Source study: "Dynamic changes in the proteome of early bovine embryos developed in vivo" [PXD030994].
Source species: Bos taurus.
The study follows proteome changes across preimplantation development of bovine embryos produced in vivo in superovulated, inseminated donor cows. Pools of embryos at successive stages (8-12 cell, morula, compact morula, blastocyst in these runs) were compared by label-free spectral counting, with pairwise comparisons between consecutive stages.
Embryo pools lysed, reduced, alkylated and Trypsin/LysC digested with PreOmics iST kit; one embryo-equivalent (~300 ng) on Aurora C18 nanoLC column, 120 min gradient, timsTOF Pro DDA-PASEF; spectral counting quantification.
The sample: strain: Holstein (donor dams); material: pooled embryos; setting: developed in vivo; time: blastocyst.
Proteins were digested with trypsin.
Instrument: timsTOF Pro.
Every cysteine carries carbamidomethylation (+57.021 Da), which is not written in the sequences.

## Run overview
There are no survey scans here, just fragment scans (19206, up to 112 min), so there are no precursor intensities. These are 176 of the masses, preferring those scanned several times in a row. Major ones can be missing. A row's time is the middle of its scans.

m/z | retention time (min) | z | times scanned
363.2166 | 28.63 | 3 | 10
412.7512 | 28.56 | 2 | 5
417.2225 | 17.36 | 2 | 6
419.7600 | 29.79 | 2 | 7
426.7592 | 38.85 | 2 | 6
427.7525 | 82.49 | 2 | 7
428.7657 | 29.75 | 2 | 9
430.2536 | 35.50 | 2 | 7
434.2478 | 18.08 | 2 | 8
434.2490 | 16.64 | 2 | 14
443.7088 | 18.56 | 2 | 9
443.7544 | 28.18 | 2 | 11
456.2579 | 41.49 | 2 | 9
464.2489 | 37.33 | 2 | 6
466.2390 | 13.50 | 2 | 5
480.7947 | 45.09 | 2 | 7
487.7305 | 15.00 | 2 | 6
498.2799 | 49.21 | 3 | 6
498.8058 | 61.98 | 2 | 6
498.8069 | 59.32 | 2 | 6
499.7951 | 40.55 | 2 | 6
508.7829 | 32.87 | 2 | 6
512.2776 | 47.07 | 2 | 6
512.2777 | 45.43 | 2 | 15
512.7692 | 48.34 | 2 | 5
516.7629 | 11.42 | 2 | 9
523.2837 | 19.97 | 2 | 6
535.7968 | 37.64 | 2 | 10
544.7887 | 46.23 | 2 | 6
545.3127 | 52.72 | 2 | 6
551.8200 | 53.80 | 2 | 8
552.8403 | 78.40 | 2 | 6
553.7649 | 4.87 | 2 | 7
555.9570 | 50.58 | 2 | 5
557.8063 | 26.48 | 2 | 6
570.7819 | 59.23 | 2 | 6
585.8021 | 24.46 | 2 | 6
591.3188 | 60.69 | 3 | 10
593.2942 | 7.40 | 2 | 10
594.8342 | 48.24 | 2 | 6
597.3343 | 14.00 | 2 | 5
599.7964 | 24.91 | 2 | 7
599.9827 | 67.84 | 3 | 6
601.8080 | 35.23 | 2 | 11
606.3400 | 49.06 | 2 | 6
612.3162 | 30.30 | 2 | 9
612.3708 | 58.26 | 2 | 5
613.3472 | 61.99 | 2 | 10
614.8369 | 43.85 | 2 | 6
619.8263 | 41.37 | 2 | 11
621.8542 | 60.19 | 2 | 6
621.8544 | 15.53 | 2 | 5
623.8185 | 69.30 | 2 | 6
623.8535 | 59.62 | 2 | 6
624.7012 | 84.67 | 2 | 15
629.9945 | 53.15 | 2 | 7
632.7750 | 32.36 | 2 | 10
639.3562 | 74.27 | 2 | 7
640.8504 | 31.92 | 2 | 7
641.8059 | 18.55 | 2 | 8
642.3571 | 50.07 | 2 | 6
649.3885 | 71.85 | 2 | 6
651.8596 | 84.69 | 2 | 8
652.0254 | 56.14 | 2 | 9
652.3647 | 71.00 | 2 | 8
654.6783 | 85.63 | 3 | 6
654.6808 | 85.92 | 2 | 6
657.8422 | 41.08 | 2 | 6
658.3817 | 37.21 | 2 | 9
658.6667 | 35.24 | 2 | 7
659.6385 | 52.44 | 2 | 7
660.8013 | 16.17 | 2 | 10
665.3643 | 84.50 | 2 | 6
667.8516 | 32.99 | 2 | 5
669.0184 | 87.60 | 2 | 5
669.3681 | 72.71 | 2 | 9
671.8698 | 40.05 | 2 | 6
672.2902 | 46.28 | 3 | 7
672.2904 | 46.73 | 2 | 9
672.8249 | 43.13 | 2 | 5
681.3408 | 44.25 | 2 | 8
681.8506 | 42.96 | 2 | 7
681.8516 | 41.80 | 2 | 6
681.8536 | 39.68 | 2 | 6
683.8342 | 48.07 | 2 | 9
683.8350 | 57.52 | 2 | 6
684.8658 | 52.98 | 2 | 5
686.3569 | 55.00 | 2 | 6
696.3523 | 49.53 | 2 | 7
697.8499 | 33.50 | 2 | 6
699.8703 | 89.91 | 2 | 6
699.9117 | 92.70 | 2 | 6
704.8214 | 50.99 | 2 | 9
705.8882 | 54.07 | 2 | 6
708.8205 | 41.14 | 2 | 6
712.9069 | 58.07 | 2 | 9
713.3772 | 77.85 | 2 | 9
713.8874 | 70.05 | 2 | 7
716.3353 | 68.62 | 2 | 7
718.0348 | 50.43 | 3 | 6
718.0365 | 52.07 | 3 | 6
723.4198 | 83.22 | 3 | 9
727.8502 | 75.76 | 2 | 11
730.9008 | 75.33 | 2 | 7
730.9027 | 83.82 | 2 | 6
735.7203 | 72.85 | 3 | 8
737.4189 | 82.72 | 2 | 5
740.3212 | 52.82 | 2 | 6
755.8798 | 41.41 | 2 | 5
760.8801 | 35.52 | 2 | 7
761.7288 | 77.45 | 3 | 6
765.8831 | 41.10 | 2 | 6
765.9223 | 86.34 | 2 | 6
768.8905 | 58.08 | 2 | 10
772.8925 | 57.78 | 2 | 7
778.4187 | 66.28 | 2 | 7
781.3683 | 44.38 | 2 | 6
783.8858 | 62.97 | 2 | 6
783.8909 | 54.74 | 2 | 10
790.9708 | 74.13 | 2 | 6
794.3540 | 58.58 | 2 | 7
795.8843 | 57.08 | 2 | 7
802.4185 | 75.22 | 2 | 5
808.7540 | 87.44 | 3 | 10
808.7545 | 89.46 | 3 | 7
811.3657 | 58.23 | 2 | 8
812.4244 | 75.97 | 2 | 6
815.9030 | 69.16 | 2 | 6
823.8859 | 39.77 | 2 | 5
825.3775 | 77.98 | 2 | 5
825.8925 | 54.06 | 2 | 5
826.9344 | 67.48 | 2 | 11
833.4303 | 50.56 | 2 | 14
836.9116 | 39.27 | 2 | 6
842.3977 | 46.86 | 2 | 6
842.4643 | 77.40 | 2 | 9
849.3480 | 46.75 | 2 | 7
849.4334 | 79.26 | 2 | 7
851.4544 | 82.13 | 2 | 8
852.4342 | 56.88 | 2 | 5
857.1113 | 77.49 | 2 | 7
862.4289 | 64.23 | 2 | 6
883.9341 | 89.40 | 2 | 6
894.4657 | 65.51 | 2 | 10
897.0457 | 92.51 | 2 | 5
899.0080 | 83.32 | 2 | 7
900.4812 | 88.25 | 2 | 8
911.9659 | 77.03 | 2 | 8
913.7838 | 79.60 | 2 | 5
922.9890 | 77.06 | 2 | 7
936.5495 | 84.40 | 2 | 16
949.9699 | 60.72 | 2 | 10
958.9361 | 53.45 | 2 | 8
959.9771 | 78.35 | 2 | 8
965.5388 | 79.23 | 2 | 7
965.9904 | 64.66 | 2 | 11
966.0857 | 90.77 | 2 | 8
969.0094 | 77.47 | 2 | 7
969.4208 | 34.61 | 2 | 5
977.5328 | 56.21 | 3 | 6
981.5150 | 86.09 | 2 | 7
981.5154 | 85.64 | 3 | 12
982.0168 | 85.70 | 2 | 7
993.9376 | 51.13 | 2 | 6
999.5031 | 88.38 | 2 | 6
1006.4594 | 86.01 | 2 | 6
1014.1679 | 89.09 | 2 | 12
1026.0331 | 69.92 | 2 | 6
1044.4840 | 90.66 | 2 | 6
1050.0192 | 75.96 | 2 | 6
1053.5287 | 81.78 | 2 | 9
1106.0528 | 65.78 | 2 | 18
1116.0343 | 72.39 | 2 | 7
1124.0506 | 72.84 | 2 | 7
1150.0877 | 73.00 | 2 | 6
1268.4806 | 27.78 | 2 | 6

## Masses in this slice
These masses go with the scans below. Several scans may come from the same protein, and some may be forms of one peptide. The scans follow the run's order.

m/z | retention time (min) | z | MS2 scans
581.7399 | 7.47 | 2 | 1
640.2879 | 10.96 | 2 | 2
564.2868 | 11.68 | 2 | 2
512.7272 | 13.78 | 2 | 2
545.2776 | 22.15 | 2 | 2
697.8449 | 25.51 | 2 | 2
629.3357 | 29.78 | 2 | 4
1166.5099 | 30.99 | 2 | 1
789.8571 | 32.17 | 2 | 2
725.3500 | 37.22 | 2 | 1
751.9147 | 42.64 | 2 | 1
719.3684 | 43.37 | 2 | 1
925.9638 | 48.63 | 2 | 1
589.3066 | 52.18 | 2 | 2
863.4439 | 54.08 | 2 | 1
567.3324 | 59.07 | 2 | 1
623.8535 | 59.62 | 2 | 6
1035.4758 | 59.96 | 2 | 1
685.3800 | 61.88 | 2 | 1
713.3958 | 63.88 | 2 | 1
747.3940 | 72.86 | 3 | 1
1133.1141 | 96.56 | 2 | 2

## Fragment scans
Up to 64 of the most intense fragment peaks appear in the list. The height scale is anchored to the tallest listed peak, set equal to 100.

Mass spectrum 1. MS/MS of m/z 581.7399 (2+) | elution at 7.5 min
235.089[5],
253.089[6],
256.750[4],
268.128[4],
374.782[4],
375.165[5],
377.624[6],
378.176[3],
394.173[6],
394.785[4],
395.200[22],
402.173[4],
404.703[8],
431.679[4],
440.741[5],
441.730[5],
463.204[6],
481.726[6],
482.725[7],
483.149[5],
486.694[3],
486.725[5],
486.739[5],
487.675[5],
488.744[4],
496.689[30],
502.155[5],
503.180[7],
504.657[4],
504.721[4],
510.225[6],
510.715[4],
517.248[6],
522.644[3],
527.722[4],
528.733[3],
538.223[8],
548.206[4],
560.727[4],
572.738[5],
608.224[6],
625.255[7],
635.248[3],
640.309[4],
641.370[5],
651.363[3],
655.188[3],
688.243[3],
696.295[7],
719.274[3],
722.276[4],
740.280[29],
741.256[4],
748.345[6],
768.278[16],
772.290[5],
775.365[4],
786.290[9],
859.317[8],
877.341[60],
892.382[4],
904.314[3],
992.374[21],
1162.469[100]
Fragment matches:
- 1162.47: p
- 877.34: y7
- 496.69: y8^2
- 740.28: y6
- 395.20: y3
- 992.37: y8
- 768.28: b7
- 859.32: y7-H2O
- 538.22: b5
- 625.26: y5
- 608.22: y5-NH3
- 510.23: y4
- 572.74: p-H2O^2
- 487.68: y8-H2O^2
- 268.13: b3-H2O
- 722.28: y6-H2O
- 378.18: y3-NH3
- 635.25: b6-H2O
What it could be: {"GLDHDDDYGR": "99%"}
Protein: Tight junction protein 2 (TJP2, A0A3Q1NJS7)

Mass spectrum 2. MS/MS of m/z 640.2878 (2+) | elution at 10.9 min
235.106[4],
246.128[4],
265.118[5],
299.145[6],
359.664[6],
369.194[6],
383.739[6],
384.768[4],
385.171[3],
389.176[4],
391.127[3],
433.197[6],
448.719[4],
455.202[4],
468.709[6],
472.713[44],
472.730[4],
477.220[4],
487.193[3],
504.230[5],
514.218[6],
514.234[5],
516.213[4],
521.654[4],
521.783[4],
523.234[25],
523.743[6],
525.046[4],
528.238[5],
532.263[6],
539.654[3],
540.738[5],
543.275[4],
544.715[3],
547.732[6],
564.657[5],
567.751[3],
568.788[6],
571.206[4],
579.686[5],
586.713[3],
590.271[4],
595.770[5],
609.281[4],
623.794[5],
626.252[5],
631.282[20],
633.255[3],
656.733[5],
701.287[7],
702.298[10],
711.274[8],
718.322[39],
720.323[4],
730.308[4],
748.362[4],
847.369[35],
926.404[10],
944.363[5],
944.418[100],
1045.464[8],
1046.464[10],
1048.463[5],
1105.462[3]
Fragment matches:
- 944.42: y8
- 472.71: y8^2
- 718.32: y6
- 847.37: y7
- 523.23: y9^2
- 631.28: p-H2O^2
- 1046.46: y9 iso1
- 926.40: y8-H2O
- 1045.46: y9
- 701.29: y6-NH3
- 532.26: y4
- 359.66: y6^2
- 369.19: y3
- 514.23: y9-H2O^2
- 265.12: YT internal
- 595.77: y10-H2O^2
- 235.11: b2
- 730.31: b7-H2O
- 487.19: EYGH internal
- 1105.46: b10
- 385.17: TPEG internal
What it could be: {"AYTPEGEYGHR": "99%"}
Protein: Tight junction protein 2 (TJP2, A0A3Q1NJS7)

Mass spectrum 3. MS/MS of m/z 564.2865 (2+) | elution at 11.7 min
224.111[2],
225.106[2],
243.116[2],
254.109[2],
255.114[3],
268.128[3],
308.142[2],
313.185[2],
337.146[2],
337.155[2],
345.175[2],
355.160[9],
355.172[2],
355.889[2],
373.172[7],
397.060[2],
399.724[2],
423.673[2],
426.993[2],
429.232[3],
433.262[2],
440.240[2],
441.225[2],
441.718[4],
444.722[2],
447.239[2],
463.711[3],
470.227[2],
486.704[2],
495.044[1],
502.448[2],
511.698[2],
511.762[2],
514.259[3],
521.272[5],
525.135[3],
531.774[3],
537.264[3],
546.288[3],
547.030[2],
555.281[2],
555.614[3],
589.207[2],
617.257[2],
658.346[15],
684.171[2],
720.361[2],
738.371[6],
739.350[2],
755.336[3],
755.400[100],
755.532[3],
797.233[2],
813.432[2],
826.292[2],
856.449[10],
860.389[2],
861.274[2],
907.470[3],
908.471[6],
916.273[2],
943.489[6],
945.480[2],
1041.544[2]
Fragment matches:
- 755.40: y7
- 658.35: y6
- 856.45: y8
- 355.16: b4-H2O
- 373.17: b4
- 738.37: y7-NH3
- 943.49: y9
- 555.28: p-H2O^2
- 345.18: a4
- 511.76: y10-H2O^2
- 254.11: b3-H2O
- 470.23: b5
What it could be: {"SPSTPPEGTVR": "90%"}
Protein: A-kinase anchoring protein 12 (AKAP12, A0A3Q1MSB2)

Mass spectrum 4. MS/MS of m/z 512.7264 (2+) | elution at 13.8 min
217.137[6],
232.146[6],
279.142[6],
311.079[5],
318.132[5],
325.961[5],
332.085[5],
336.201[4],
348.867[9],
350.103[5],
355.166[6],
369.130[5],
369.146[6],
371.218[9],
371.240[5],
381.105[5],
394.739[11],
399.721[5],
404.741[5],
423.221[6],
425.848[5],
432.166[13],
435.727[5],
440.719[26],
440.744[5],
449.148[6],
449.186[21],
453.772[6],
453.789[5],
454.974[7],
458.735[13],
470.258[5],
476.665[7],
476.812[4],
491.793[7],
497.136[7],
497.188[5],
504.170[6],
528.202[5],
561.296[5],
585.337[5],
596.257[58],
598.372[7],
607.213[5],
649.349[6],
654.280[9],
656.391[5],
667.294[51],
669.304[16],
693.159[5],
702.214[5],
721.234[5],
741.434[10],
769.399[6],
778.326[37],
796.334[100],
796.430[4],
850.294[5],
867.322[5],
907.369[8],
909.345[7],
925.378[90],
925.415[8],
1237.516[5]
Fragment matches:
- 796.33: y6
- 925.38: y7
- 596.26: y4
- 667.29: y5
- 778.33: y6-H2O
- 449.19: y3
- 432.17: y3-NH3
- 907.37: y7-H2O
What it could be: {"VEEAFNCR": "99%"}
Protein: Thimet oligopeptidase (THOP1, Q1JPJ8)

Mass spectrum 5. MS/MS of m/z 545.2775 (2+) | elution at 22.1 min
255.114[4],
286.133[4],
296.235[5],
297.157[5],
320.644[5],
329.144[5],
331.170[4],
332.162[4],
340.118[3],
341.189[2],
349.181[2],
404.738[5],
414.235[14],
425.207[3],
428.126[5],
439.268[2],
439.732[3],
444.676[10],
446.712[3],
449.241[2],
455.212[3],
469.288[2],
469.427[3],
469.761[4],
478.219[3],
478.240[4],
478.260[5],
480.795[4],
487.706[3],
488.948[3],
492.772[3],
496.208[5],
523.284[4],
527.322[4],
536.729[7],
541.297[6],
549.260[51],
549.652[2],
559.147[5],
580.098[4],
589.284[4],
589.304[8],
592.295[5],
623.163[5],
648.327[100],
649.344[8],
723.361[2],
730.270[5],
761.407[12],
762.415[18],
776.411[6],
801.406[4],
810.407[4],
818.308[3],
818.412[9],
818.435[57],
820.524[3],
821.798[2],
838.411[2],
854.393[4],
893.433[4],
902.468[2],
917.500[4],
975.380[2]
Fragment matches:
- 648.33: y6
- 818.44: y8
- 549.26: y5
- 761.41: y7
- 541.30: b6
- 329.14: b4
- 523.28: b6-H2O
- 801.41: y8-NH3
- 917.50: y9
- 331.17: y3-H2O
- 478.22: y4
- 349.18: y3
- 723.36: b8-H2O
What it could be: {"GDVGLVAESSR": "99%"}
Protein: DNA ligase (LIG1, A0A3S5ZPU0)

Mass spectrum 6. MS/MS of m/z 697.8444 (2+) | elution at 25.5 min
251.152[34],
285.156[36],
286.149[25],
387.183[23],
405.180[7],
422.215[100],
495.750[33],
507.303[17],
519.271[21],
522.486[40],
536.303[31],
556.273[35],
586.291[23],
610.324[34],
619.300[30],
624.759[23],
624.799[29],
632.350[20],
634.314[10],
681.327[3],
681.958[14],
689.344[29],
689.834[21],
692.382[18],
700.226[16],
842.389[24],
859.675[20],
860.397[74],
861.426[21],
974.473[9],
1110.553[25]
Fragment matches:
- 422.22: b4
- 860.40: y7
- 285.16: b3
- 251.15: LH internal
- 624.80: b11^2
- 689.34: p-NH3^2
- 1110.55: y9
- 842.39: y7-H2O
- 387.18: y3-NH3
- 632.35: b6
- 634.31: y5
- 974.47: b9-NH3
- 405.18: b4-NH3
What it could be: {"NGLHLPEETQEK": "99%"}
Protein: Thimet oligopeptidase (THOP1, Q1JPJ8)

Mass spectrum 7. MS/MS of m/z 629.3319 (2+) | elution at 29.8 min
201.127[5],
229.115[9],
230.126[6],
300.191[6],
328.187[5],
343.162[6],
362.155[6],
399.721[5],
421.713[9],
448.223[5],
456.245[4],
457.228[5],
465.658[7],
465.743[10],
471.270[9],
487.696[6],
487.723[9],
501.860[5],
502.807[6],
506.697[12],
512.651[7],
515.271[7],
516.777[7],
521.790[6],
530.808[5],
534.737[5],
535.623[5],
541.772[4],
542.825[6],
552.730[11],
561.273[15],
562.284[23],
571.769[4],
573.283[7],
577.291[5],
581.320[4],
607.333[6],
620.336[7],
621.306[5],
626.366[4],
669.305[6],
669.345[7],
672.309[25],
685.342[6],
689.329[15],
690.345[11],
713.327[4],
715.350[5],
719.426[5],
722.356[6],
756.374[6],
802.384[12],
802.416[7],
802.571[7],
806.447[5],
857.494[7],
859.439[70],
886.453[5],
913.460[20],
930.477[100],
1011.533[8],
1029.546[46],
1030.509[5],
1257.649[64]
Fragment matches:
- 930.48: y8
- 859.44: y7
- 1257.65: p
- 1029.55: y9
- 672.31: y5-NH3
- 913.46: y8-NH3
- 561.27: y4
- 689.33: y5
- 465.74: y8^2
- 421.71: y7-NH3^2
- 229.12: b2
- 802.42: y6
- 620.34: p-H2O^2
- 515.27: y9^2
- 300.19: a3
- 457.23: y8-NH3^2
- 328.19: b3
- 201.13: a2
- 456.25: b5
What it could be: {"DIVAGIQHNYK": "99%"}
Protein: 5'-nucleotidase domain-containing protein 1 (NT5DC1, Q2TBU5)

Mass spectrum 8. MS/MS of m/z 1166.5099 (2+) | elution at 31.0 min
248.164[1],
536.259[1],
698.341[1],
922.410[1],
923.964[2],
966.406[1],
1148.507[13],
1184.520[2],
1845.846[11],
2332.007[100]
Fragment matches:
- 2332.01: p
- 1148.51: y12
- 1845.85: y19
- 1184.52: b13
- 248.16: y2
- 922.41: y10
What it could be: {"GDAAGDPGNQTSIPEDAEASGGSTK": "60%"}
Protein: A-kinase anchoring protein 12 (AKAP12, A0A3Q1MSB2), if the peptide is right

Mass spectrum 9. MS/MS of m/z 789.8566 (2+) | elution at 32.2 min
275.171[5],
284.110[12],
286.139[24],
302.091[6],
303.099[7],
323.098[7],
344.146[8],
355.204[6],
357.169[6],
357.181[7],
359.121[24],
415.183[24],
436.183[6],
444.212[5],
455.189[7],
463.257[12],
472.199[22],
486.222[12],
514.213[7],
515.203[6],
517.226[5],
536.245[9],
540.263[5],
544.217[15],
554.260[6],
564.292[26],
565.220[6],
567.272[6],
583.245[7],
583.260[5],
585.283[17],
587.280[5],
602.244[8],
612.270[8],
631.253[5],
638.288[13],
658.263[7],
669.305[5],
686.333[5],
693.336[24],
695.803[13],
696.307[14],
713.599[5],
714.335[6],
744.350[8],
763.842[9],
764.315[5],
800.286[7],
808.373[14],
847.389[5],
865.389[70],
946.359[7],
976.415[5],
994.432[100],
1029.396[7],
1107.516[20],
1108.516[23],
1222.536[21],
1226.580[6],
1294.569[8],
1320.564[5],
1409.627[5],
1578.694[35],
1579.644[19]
Fragment matches:
- 994.43: y9
- 865.39: y8
- 564.29: y5
- 286.14: b3
- 415.18: IDAD internal
- 693.34: y6
- 1108.52: y10 iso1
- 472.20: b5
- 1222.54: y11
- 1107.52: y10
- 585.28: b6
- 808.37: y7
- 696.31: b7-H2O
- 638.29: y12-H2O^2
- 695.80: y13-H2O^2
- 463.26: y4
- 357.18: b4
- 554.26: y10^2
- 714.34: b7
- 567.27: b6-H2O
- 847.39: y8-H2O
- 275.17: y2
- 976.42: y9-H2O
- 686.33: a7
What it could be: {"GIDADLEGDETTSQK": "99%"}
Protein: A-kinase anchoring protein 12 (AKAP12, A0A3Q1MSB2)

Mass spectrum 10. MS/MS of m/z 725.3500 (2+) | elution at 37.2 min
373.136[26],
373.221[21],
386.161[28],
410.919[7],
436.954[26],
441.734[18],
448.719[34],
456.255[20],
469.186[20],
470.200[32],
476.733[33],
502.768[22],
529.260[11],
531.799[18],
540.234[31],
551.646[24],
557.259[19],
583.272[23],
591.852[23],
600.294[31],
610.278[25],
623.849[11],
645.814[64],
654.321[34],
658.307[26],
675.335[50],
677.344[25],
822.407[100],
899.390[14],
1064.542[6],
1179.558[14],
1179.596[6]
Fragment matches:
- 822.41: y7
- 645.81: y11-NH3^2
- 675.34: y6
- 654.32: y11^2
- 386.16: b4
- 658.31: y6-NH3
- 373.14: QDE internal
- 610.28: b6-H2O
- 373.22: y3
- 456.26: y4-H2O
- 1179.56: y10
- 1064.54: y9
What it could be: {"AAQDEIFSNTTPR": "99%"}
Protein: Nuclear pore complex protein (NUP107, E1BDU0)

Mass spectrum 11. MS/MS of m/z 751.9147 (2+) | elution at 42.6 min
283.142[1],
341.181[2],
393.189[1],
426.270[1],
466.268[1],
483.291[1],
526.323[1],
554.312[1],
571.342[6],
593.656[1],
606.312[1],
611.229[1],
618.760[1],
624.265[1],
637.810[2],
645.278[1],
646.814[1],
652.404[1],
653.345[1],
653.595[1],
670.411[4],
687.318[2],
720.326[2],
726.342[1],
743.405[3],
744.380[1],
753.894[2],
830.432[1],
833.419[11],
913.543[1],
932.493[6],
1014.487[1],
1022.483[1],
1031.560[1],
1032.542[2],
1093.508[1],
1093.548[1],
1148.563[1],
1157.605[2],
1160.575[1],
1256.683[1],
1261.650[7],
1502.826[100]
Fragment matches:
- 1502.83: p
- 833.42: y7
- 1261.65: y11
- 932.49: y8
- 571.34: b5
- 670.41: b6
- 743.41: p-NH3^2
- 652.40: b6-H2O
- 1031.56: y9
- 554.31: b5-NH3
What it could be: {"KITEVVLEEDVTK": "90%"}
Protein: A-kinase anchoring protein 12 (AKAP12, A0A3Q1MSB2)

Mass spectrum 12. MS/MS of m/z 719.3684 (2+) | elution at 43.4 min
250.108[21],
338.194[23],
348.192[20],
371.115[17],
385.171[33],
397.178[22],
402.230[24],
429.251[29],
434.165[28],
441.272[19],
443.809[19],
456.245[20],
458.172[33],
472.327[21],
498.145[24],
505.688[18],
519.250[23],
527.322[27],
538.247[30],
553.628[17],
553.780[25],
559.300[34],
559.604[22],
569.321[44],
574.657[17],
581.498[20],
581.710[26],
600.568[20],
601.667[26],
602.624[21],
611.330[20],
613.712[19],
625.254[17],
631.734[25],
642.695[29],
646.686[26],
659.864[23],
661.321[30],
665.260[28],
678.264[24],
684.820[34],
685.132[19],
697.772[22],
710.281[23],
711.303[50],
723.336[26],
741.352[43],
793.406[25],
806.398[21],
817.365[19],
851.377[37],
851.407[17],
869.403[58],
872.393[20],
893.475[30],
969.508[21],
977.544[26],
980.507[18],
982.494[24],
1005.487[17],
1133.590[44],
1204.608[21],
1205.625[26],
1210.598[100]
Fragment matches:
- 1210.60: y11
- 869.40: y8
- 1133.59: b10
- 569.32: b5
- 741.35: y7
- 661.32: y12-NH3^2
- 723.34: y7-H2O
- 982.49: y9
- 456.25: b4
- 851.41: y8-H2O
What it could be: {"VQDLIQGHLEASQ": "90%"}
Protein: Gem-associated protein 6 (GEMIN6, Q2KHW8)

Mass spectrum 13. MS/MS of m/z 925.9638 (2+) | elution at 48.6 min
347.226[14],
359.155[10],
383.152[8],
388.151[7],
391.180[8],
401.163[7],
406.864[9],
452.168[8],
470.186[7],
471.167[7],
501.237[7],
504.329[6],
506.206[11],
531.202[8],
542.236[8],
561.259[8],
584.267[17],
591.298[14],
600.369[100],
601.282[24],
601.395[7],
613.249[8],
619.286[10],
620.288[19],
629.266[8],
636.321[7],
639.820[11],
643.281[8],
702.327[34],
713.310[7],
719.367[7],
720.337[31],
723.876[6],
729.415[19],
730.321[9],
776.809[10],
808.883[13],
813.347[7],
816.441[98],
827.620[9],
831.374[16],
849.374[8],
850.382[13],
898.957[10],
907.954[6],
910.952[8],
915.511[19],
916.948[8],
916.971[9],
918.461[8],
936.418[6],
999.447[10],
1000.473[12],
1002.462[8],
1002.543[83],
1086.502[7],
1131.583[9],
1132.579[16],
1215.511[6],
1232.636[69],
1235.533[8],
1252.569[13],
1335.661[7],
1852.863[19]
Fragment matches:
- 600.37: y6
- 816.44: y8
- 1002.54: y10
- 1232.64: y12
- 702.33: b7-H2O
- 720.34: b7
- 601.28: b6-H2O
- 729.42: y7
- 915.51: y9
- 831.37: b8-H2O
- 591.30: a6
- 347.23: y3
- 506.21: b5
- 619.29: b6
- 1131.58: y11
- 916.95: p-H2O^2
- 849.37: b8
- 401.16: b4-H2O
- 936.42: b9
What it could be: {"TSTESLTESVSEPGVTVK": "99%"}
Protein: DNA ligase (LIG1, A0A3S5ZPU0)

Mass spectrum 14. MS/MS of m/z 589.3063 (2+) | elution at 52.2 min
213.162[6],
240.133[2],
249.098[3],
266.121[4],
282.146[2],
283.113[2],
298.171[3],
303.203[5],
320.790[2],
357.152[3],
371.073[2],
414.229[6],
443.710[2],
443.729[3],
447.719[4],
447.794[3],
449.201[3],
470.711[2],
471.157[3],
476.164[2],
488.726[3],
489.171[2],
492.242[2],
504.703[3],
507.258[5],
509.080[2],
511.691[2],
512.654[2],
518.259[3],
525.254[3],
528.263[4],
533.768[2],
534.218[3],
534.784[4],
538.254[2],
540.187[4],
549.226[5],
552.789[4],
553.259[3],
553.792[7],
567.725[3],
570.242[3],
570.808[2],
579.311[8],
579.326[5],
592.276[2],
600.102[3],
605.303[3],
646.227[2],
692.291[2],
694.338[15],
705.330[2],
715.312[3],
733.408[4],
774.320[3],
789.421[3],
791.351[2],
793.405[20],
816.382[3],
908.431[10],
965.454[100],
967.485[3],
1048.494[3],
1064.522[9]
Fragment matches:
- 965.45: y9
- 793.41: y7
- 694.34: y6
- 908.43: y8
- 1064.52: y10
- 579.31: y5
- 213.16: b2
- 414.23: y4-H2O
- 303.20: y3
What it could be: {"LVGDVDFEGVK": "99%"}
Protein: Bifunctional methylenetetrahydrofolate dehydrogenase/cyclohydrolase, mitochondrial (MTHFD2, Q0P5C2)

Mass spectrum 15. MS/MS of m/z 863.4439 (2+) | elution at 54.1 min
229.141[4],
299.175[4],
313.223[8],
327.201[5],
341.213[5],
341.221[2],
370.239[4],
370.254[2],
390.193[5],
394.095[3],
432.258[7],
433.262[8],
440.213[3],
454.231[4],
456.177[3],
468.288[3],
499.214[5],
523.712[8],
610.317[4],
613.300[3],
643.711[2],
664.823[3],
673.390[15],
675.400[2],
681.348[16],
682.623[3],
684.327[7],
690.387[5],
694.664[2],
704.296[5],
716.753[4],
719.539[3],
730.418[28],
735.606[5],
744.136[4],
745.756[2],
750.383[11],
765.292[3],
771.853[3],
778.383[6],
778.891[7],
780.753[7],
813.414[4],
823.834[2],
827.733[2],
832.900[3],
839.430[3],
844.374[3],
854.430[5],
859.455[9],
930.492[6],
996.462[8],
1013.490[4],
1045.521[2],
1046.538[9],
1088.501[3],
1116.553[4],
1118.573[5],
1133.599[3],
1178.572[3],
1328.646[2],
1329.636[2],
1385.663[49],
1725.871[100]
Fragment matches:
- 1725.87: p
- 1385.66: y15
- 730.42: y8
- 681.35: b8
- 673.39: y7
- 859.46: y9
- 996.46: b11
- 313.22: a4
- 432.26: y4
- 684.33: y15-H2O^2
- 778.89: y17^2 iso1
- 778.38: y17^2
- 930.49: y10
- 854.43: p-H2O^2
- 610.32: b7
- 1116.55: y12
- 664.82: y14^2
- 341.22: b4
- 1045.52: y11
- 1328.65: y14
What it could be: {"VAGLGPDADAEGGLAGTVR": "99%"}
Protein: Cytoskeleton associated protein 4 (CKAP4, F1ME65)

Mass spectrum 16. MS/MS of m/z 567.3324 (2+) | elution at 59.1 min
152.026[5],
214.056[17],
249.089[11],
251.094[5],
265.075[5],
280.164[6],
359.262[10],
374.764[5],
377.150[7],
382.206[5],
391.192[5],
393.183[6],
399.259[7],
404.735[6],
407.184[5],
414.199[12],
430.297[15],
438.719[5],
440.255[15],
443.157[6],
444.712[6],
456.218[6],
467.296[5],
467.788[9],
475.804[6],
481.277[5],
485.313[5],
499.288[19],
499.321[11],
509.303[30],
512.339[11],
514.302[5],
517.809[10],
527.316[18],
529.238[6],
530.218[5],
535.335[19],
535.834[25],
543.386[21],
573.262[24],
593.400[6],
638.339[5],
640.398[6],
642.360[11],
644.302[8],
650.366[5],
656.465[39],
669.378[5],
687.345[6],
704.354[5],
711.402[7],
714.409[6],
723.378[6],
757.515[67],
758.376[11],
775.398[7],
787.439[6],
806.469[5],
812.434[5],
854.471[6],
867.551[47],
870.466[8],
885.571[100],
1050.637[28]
Fragment matches:
- 885.57: y8
- 757.52: y7
- 867.55: y8-H2O
- 656.47: y6
- 573.26: b5-H2O
- 543.39: y5
- 430.30: y4
- 414.20: b4-CH4SO
- 758.38: b7-NH3
- 249.09: b2
- 359.26: y3
- 870.47: b8-H2O
- 775.40: b7
- 399.26: TLLA internal
- 711.40: b7-CH4SO
- 377.15: b3
- 687.35: b6-NH3
- 704.35: b6
What it could be: {"TM[+15.9949]QTLLALVK": "99%"}
Protein: Hypoxanthine-guanine phosphoribosyltransferase (HPRT1, Q3SZ18)

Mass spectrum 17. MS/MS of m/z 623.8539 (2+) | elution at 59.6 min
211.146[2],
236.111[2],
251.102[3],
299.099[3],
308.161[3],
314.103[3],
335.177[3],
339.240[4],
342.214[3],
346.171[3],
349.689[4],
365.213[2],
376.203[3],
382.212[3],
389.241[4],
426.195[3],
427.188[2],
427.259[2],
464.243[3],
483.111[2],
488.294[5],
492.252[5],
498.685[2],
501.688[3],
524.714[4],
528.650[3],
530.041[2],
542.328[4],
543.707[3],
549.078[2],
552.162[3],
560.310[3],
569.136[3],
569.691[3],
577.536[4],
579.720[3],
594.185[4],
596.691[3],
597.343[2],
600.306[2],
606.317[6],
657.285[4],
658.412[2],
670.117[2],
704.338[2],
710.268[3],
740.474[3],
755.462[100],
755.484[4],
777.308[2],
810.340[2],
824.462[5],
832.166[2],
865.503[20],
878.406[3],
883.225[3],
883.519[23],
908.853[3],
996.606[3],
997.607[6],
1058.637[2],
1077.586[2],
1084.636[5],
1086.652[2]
Fragment matches:
- 755.46: y7
- 883.52: y8
- 865.50: y8-H2O
- 492.25: b4
- 389.24: y3
- 542.33: y10^2
- 346.17: b3-H2O
- 996.61: y9
- 251.10: b2
- 658.41: y6
What it could be: {"YSLQPVAVELK": "99%"}
Protein: Phosphoglycerate kinase 1 (PGK1, Q3T0P6)

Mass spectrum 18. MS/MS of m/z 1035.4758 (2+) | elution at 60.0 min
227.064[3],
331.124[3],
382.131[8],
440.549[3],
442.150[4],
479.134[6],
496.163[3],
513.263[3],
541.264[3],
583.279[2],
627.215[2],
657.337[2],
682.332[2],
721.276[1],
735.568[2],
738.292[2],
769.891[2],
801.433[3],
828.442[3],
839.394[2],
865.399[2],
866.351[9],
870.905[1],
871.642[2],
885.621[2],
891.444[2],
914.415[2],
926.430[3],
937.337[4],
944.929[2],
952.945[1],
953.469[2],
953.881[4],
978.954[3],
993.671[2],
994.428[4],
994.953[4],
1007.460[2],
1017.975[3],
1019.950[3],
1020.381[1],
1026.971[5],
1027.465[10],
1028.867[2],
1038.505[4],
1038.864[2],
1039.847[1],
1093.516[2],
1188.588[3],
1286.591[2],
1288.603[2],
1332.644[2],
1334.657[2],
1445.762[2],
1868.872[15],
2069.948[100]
Fragment matches:
- 1868.87: y16
- 1027.47: p-NH3^2 iso1
- 866.35: y7
- 382.13: y3
- 479.13: y4-NH3
- 1026.97: p-NH3^2
- 331.12: ENS internal
- 926.43: y16-NH3^2
- 496.16: y4
- 865.40: b8-H2O
- 1286.59: y11
- 682.33: PNELEV internal
- 1332.64: b12
- 738.29: y6
- 721.28: y6-NH3
- 952.95: b17^2
What it could be: {"NSPNELEVHAIQLENSEM[+15.9949]": "90%"}
Protein: Cell growth regulator with EF hand domain protein 1 (CGREF1, Q24JZ6)

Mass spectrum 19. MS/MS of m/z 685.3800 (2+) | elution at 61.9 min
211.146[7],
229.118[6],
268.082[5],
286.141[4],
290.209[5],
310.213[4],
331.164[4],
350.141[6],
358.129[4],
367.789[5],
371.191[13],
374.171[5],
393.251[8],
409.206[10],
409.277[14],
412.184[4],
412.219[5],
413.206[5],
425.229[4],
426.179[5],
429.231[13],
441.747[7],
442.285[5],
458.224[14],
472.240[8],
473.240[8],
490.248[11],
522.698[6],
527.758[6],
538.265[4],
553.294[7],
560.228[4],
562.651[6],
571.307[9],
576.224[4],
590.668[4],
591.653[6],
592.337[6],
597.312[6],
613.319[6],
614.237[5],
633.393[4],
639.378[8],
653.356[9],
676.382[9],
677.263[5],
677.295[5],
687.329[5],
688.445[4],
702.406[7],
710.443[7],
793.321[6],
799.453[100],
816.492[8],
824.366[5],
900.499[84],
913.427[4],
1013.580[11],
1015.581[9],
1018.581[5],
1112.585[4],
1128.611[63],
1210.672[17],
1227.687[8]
Fragment matches:
- 799.45: y7
- 900.50: y8
- 1128.61: y10
- 409.28: PIVV internal
- 429.23: VDLT internal
- 1013.58: y9
- 490.25: y4
- 676.38: p-H2O^2
- 571.31: b6
- 1227.69: y11
- 472.24: y4-H2O
- 441.75: y8-H2O^2
- 553.29: b6-H2O
- 702.41: y6
- 229.12: DL internal
- 310.21: PIV internal
- 286.14: AVD internal
What it could be: {"AAVDLTPIVVEDK": "99%"}
Protein: Chromodomain-helicase-DNA-binding protein 4 (CHD4, F1N3F6)

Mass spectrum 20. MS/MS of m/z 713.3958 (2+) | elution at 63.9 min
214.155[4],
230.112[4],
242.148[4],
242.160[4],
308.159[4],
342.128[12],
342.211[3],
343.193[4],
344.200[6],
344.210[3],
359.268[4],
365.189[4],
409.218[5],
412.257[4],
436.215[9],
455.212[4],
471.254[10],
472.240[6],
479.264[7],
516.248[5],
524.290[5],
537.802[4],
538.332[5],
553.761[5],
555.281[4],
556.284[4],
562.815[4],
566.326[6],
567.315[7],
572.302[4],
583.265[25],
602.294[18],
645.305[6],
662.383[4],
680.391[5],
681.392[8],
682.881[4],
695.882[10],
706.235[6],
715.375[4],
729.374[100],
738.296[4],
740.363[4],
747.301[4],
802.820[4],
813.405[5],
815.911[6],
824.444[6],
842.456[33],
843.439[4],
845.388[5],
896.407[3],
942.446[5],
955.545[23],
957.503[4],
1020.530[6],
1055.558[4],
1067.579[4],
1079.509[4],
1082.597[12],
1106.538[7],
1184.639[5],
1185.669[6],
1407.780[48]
Fragment matches:
- 729.37: y6
- 842.46: y7
- 583.27: PEDLQ internal
- 955.55: y8
- 342.13: PED internal
- 471.25: b4
- 567.32: b5-NH3
- 566.33: b5-H2O
- 824.44: y7-H2O
- 1020.53: b9-H2O
- 680.39: b6-NH3
- 1184.64: y10
- 455.21: LPED internal
- 242.15: b2
- 343.19: b3
- 214.16: a2
- 365.19: y6^2
What it could be: {"QLTQLLPEDLQK": "90%"}
Protein: 5'-deoxynucleotidase HDDC2 (HDDC2, Q0P565)

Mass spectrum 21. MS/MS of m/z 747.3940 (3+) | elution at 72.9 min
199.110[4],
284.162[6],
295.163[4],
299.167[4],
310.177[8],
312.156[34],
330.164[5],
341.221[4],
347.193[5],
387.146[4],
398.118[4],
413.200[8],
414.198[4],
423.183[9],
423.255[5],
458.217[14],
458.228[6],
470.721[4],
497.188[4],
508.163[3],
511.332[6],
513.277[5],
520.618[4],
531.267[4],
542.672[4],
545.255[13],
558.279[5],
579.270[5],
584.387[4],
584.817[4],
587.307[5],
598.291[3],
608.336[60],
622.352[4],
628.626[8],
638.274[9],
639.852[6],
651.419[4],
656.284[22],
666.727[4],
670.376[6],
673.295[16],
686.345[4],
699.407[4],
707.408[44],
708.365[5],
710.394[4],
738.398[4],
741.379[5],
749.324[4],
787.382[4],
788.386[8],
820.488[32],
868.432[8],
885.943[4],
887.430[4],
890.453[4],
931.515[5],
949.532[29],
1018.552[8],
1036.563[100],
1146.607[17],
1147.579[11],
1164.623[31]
Fragment matches: none made
What it could be: no reliable match

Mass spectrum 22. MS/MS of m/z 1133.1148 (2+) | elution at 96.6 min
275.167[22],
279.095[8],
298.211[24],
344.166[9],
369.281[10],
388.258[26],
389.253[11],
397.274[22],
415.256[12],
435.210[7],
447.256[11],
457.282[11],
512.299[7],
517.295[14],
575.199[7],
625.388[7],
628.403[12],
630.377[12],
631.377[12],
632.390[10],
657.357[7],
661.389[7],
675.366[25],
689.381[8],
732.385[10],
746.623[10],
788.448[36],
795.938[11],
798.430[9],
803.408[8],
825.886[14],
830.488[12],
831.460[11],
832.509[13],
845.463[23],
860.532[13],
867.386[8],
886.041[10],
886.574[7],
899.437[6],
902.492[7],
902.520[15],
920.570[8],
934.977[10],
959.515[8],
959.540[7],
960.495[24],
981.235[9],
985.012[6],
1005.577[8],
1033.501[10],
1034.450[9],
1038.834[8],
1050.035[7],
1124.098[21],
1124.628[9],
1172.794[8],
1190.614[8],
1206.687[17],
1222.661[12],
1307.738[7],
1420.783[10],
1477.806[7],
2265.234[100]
Fragment matches:
- 2265.23: p
- 788.45: b7
- 388.26: y3
- 675.37: b6
- 298.21: b3
- 845.46: b8
- 397.27: b4
- 275.17: y2
- 1124.10: p-H2O^2
- 517.30: y4
- 830.49: y7
- 630.38: y5
- 795.94: y15^2
- 447.26: IAVY internal
- 934.98: y17^2
- 369.28: a4
- 1420.78: y13
- 959.52: b10
- 657.36: b6-H2O
- 1477.81: y14
- 902.49: b9
What it could be: {"IIAVYDLGGGTFDISILEIQK": "99%"}
Protein: Stress-70 protein, mitochondrial (HSPA9, Q3ZCH0)

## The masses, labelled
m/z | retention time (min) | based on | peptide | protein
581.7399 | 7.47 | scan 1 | GLDHDDDYGR | TJP2
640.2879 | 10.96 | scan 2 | AYTPEGEYGHR | TJP2
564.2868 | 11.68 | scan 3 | SPSTPPEGTVR | AKAP12
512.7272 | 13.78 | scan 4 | VEEAFNCR | THOP1
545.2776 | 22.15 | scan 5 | GDVGLVAESSR | LIG1
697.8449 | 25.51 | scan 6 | NGLHLPEETQEK | THOP1
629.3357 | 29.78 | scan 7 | DIVAGIQHNYK | NT5DC1
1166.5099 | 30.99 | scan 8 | GDAAGDPGNQTSIPEDAEASGGSTK (uncertain) | AKAP12, if the peptide is right
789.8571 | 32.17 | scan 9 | GIDADLEGDETTSQK | AKAP12
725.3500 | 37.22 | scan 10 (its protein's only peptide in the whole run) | AAQDEIFSNTTPR | NUP107 (rests on one peptide)
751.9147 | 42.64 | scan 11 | KITEVVLEEDVTK | AKAP12
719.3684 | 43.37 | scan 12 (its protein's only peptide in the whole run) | VQDLIQGHLEASQ | GEMIN6 (rests on one peptide)
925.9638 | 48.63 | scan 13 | TSTESLTESVSEPGVTVK | LIG1
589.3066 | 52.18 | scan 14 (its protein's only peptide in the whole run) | LVGDVDFEGVK | MTHFD2 (rests on one peptide)
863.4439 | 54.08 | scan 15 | VAGLGPDADAEGGLAGTVR | CKAP4
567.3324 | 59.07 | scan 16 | TM[+15.9949]QTLLALVK | HPRT1
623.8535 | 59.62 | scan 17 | YSLQPVAVELK | PGK1
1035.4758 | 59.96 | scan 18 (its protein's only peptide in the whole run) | NSPNELEVHAIQLENSEM[+15.9949] | CGREF1 (rests on one peptide)
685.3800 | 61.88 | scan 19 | AAVDLTPIVVEDK | CHD4
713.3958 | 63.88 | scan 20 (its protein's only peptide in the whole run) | QLTQLLPEDLQK | HDDC2 (rests on one peptide)
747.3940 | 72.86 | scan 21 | unassigned | -
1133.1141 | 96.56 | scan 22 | IIAVYDLGGGTFDISILEIQK | HSPA9

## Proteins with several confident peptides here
- Scans 1 and 2: 2 peptides of Tight junction protein 2 (TJP2, A0A3Q1NJS7). These scans cover residues 196-205 and 243-253 of its 1174 residues.
- Scans 3, 9 and 11: 3 peptides of A-kinase anchoring protein 12 (AKAP12, A0A3Q1MSB2). These scans cover residues 461-471, 1261-1273 and 1457-1471 of its 1740 residues. Scan 8 may belong here too.
- Scans 4 and 6: 2 peptides of Thimet oligopeptidase (THOP1, Q1JPJ8). These scans cover residues 152-163 and 240-247 of its 687 residues.
- Scans 5 and 13: 2 peptides of DNA ligase (LIG1, A0A3S5ZPU0). These scans cover residues 342-359 and 526-536 of its 1068 residues.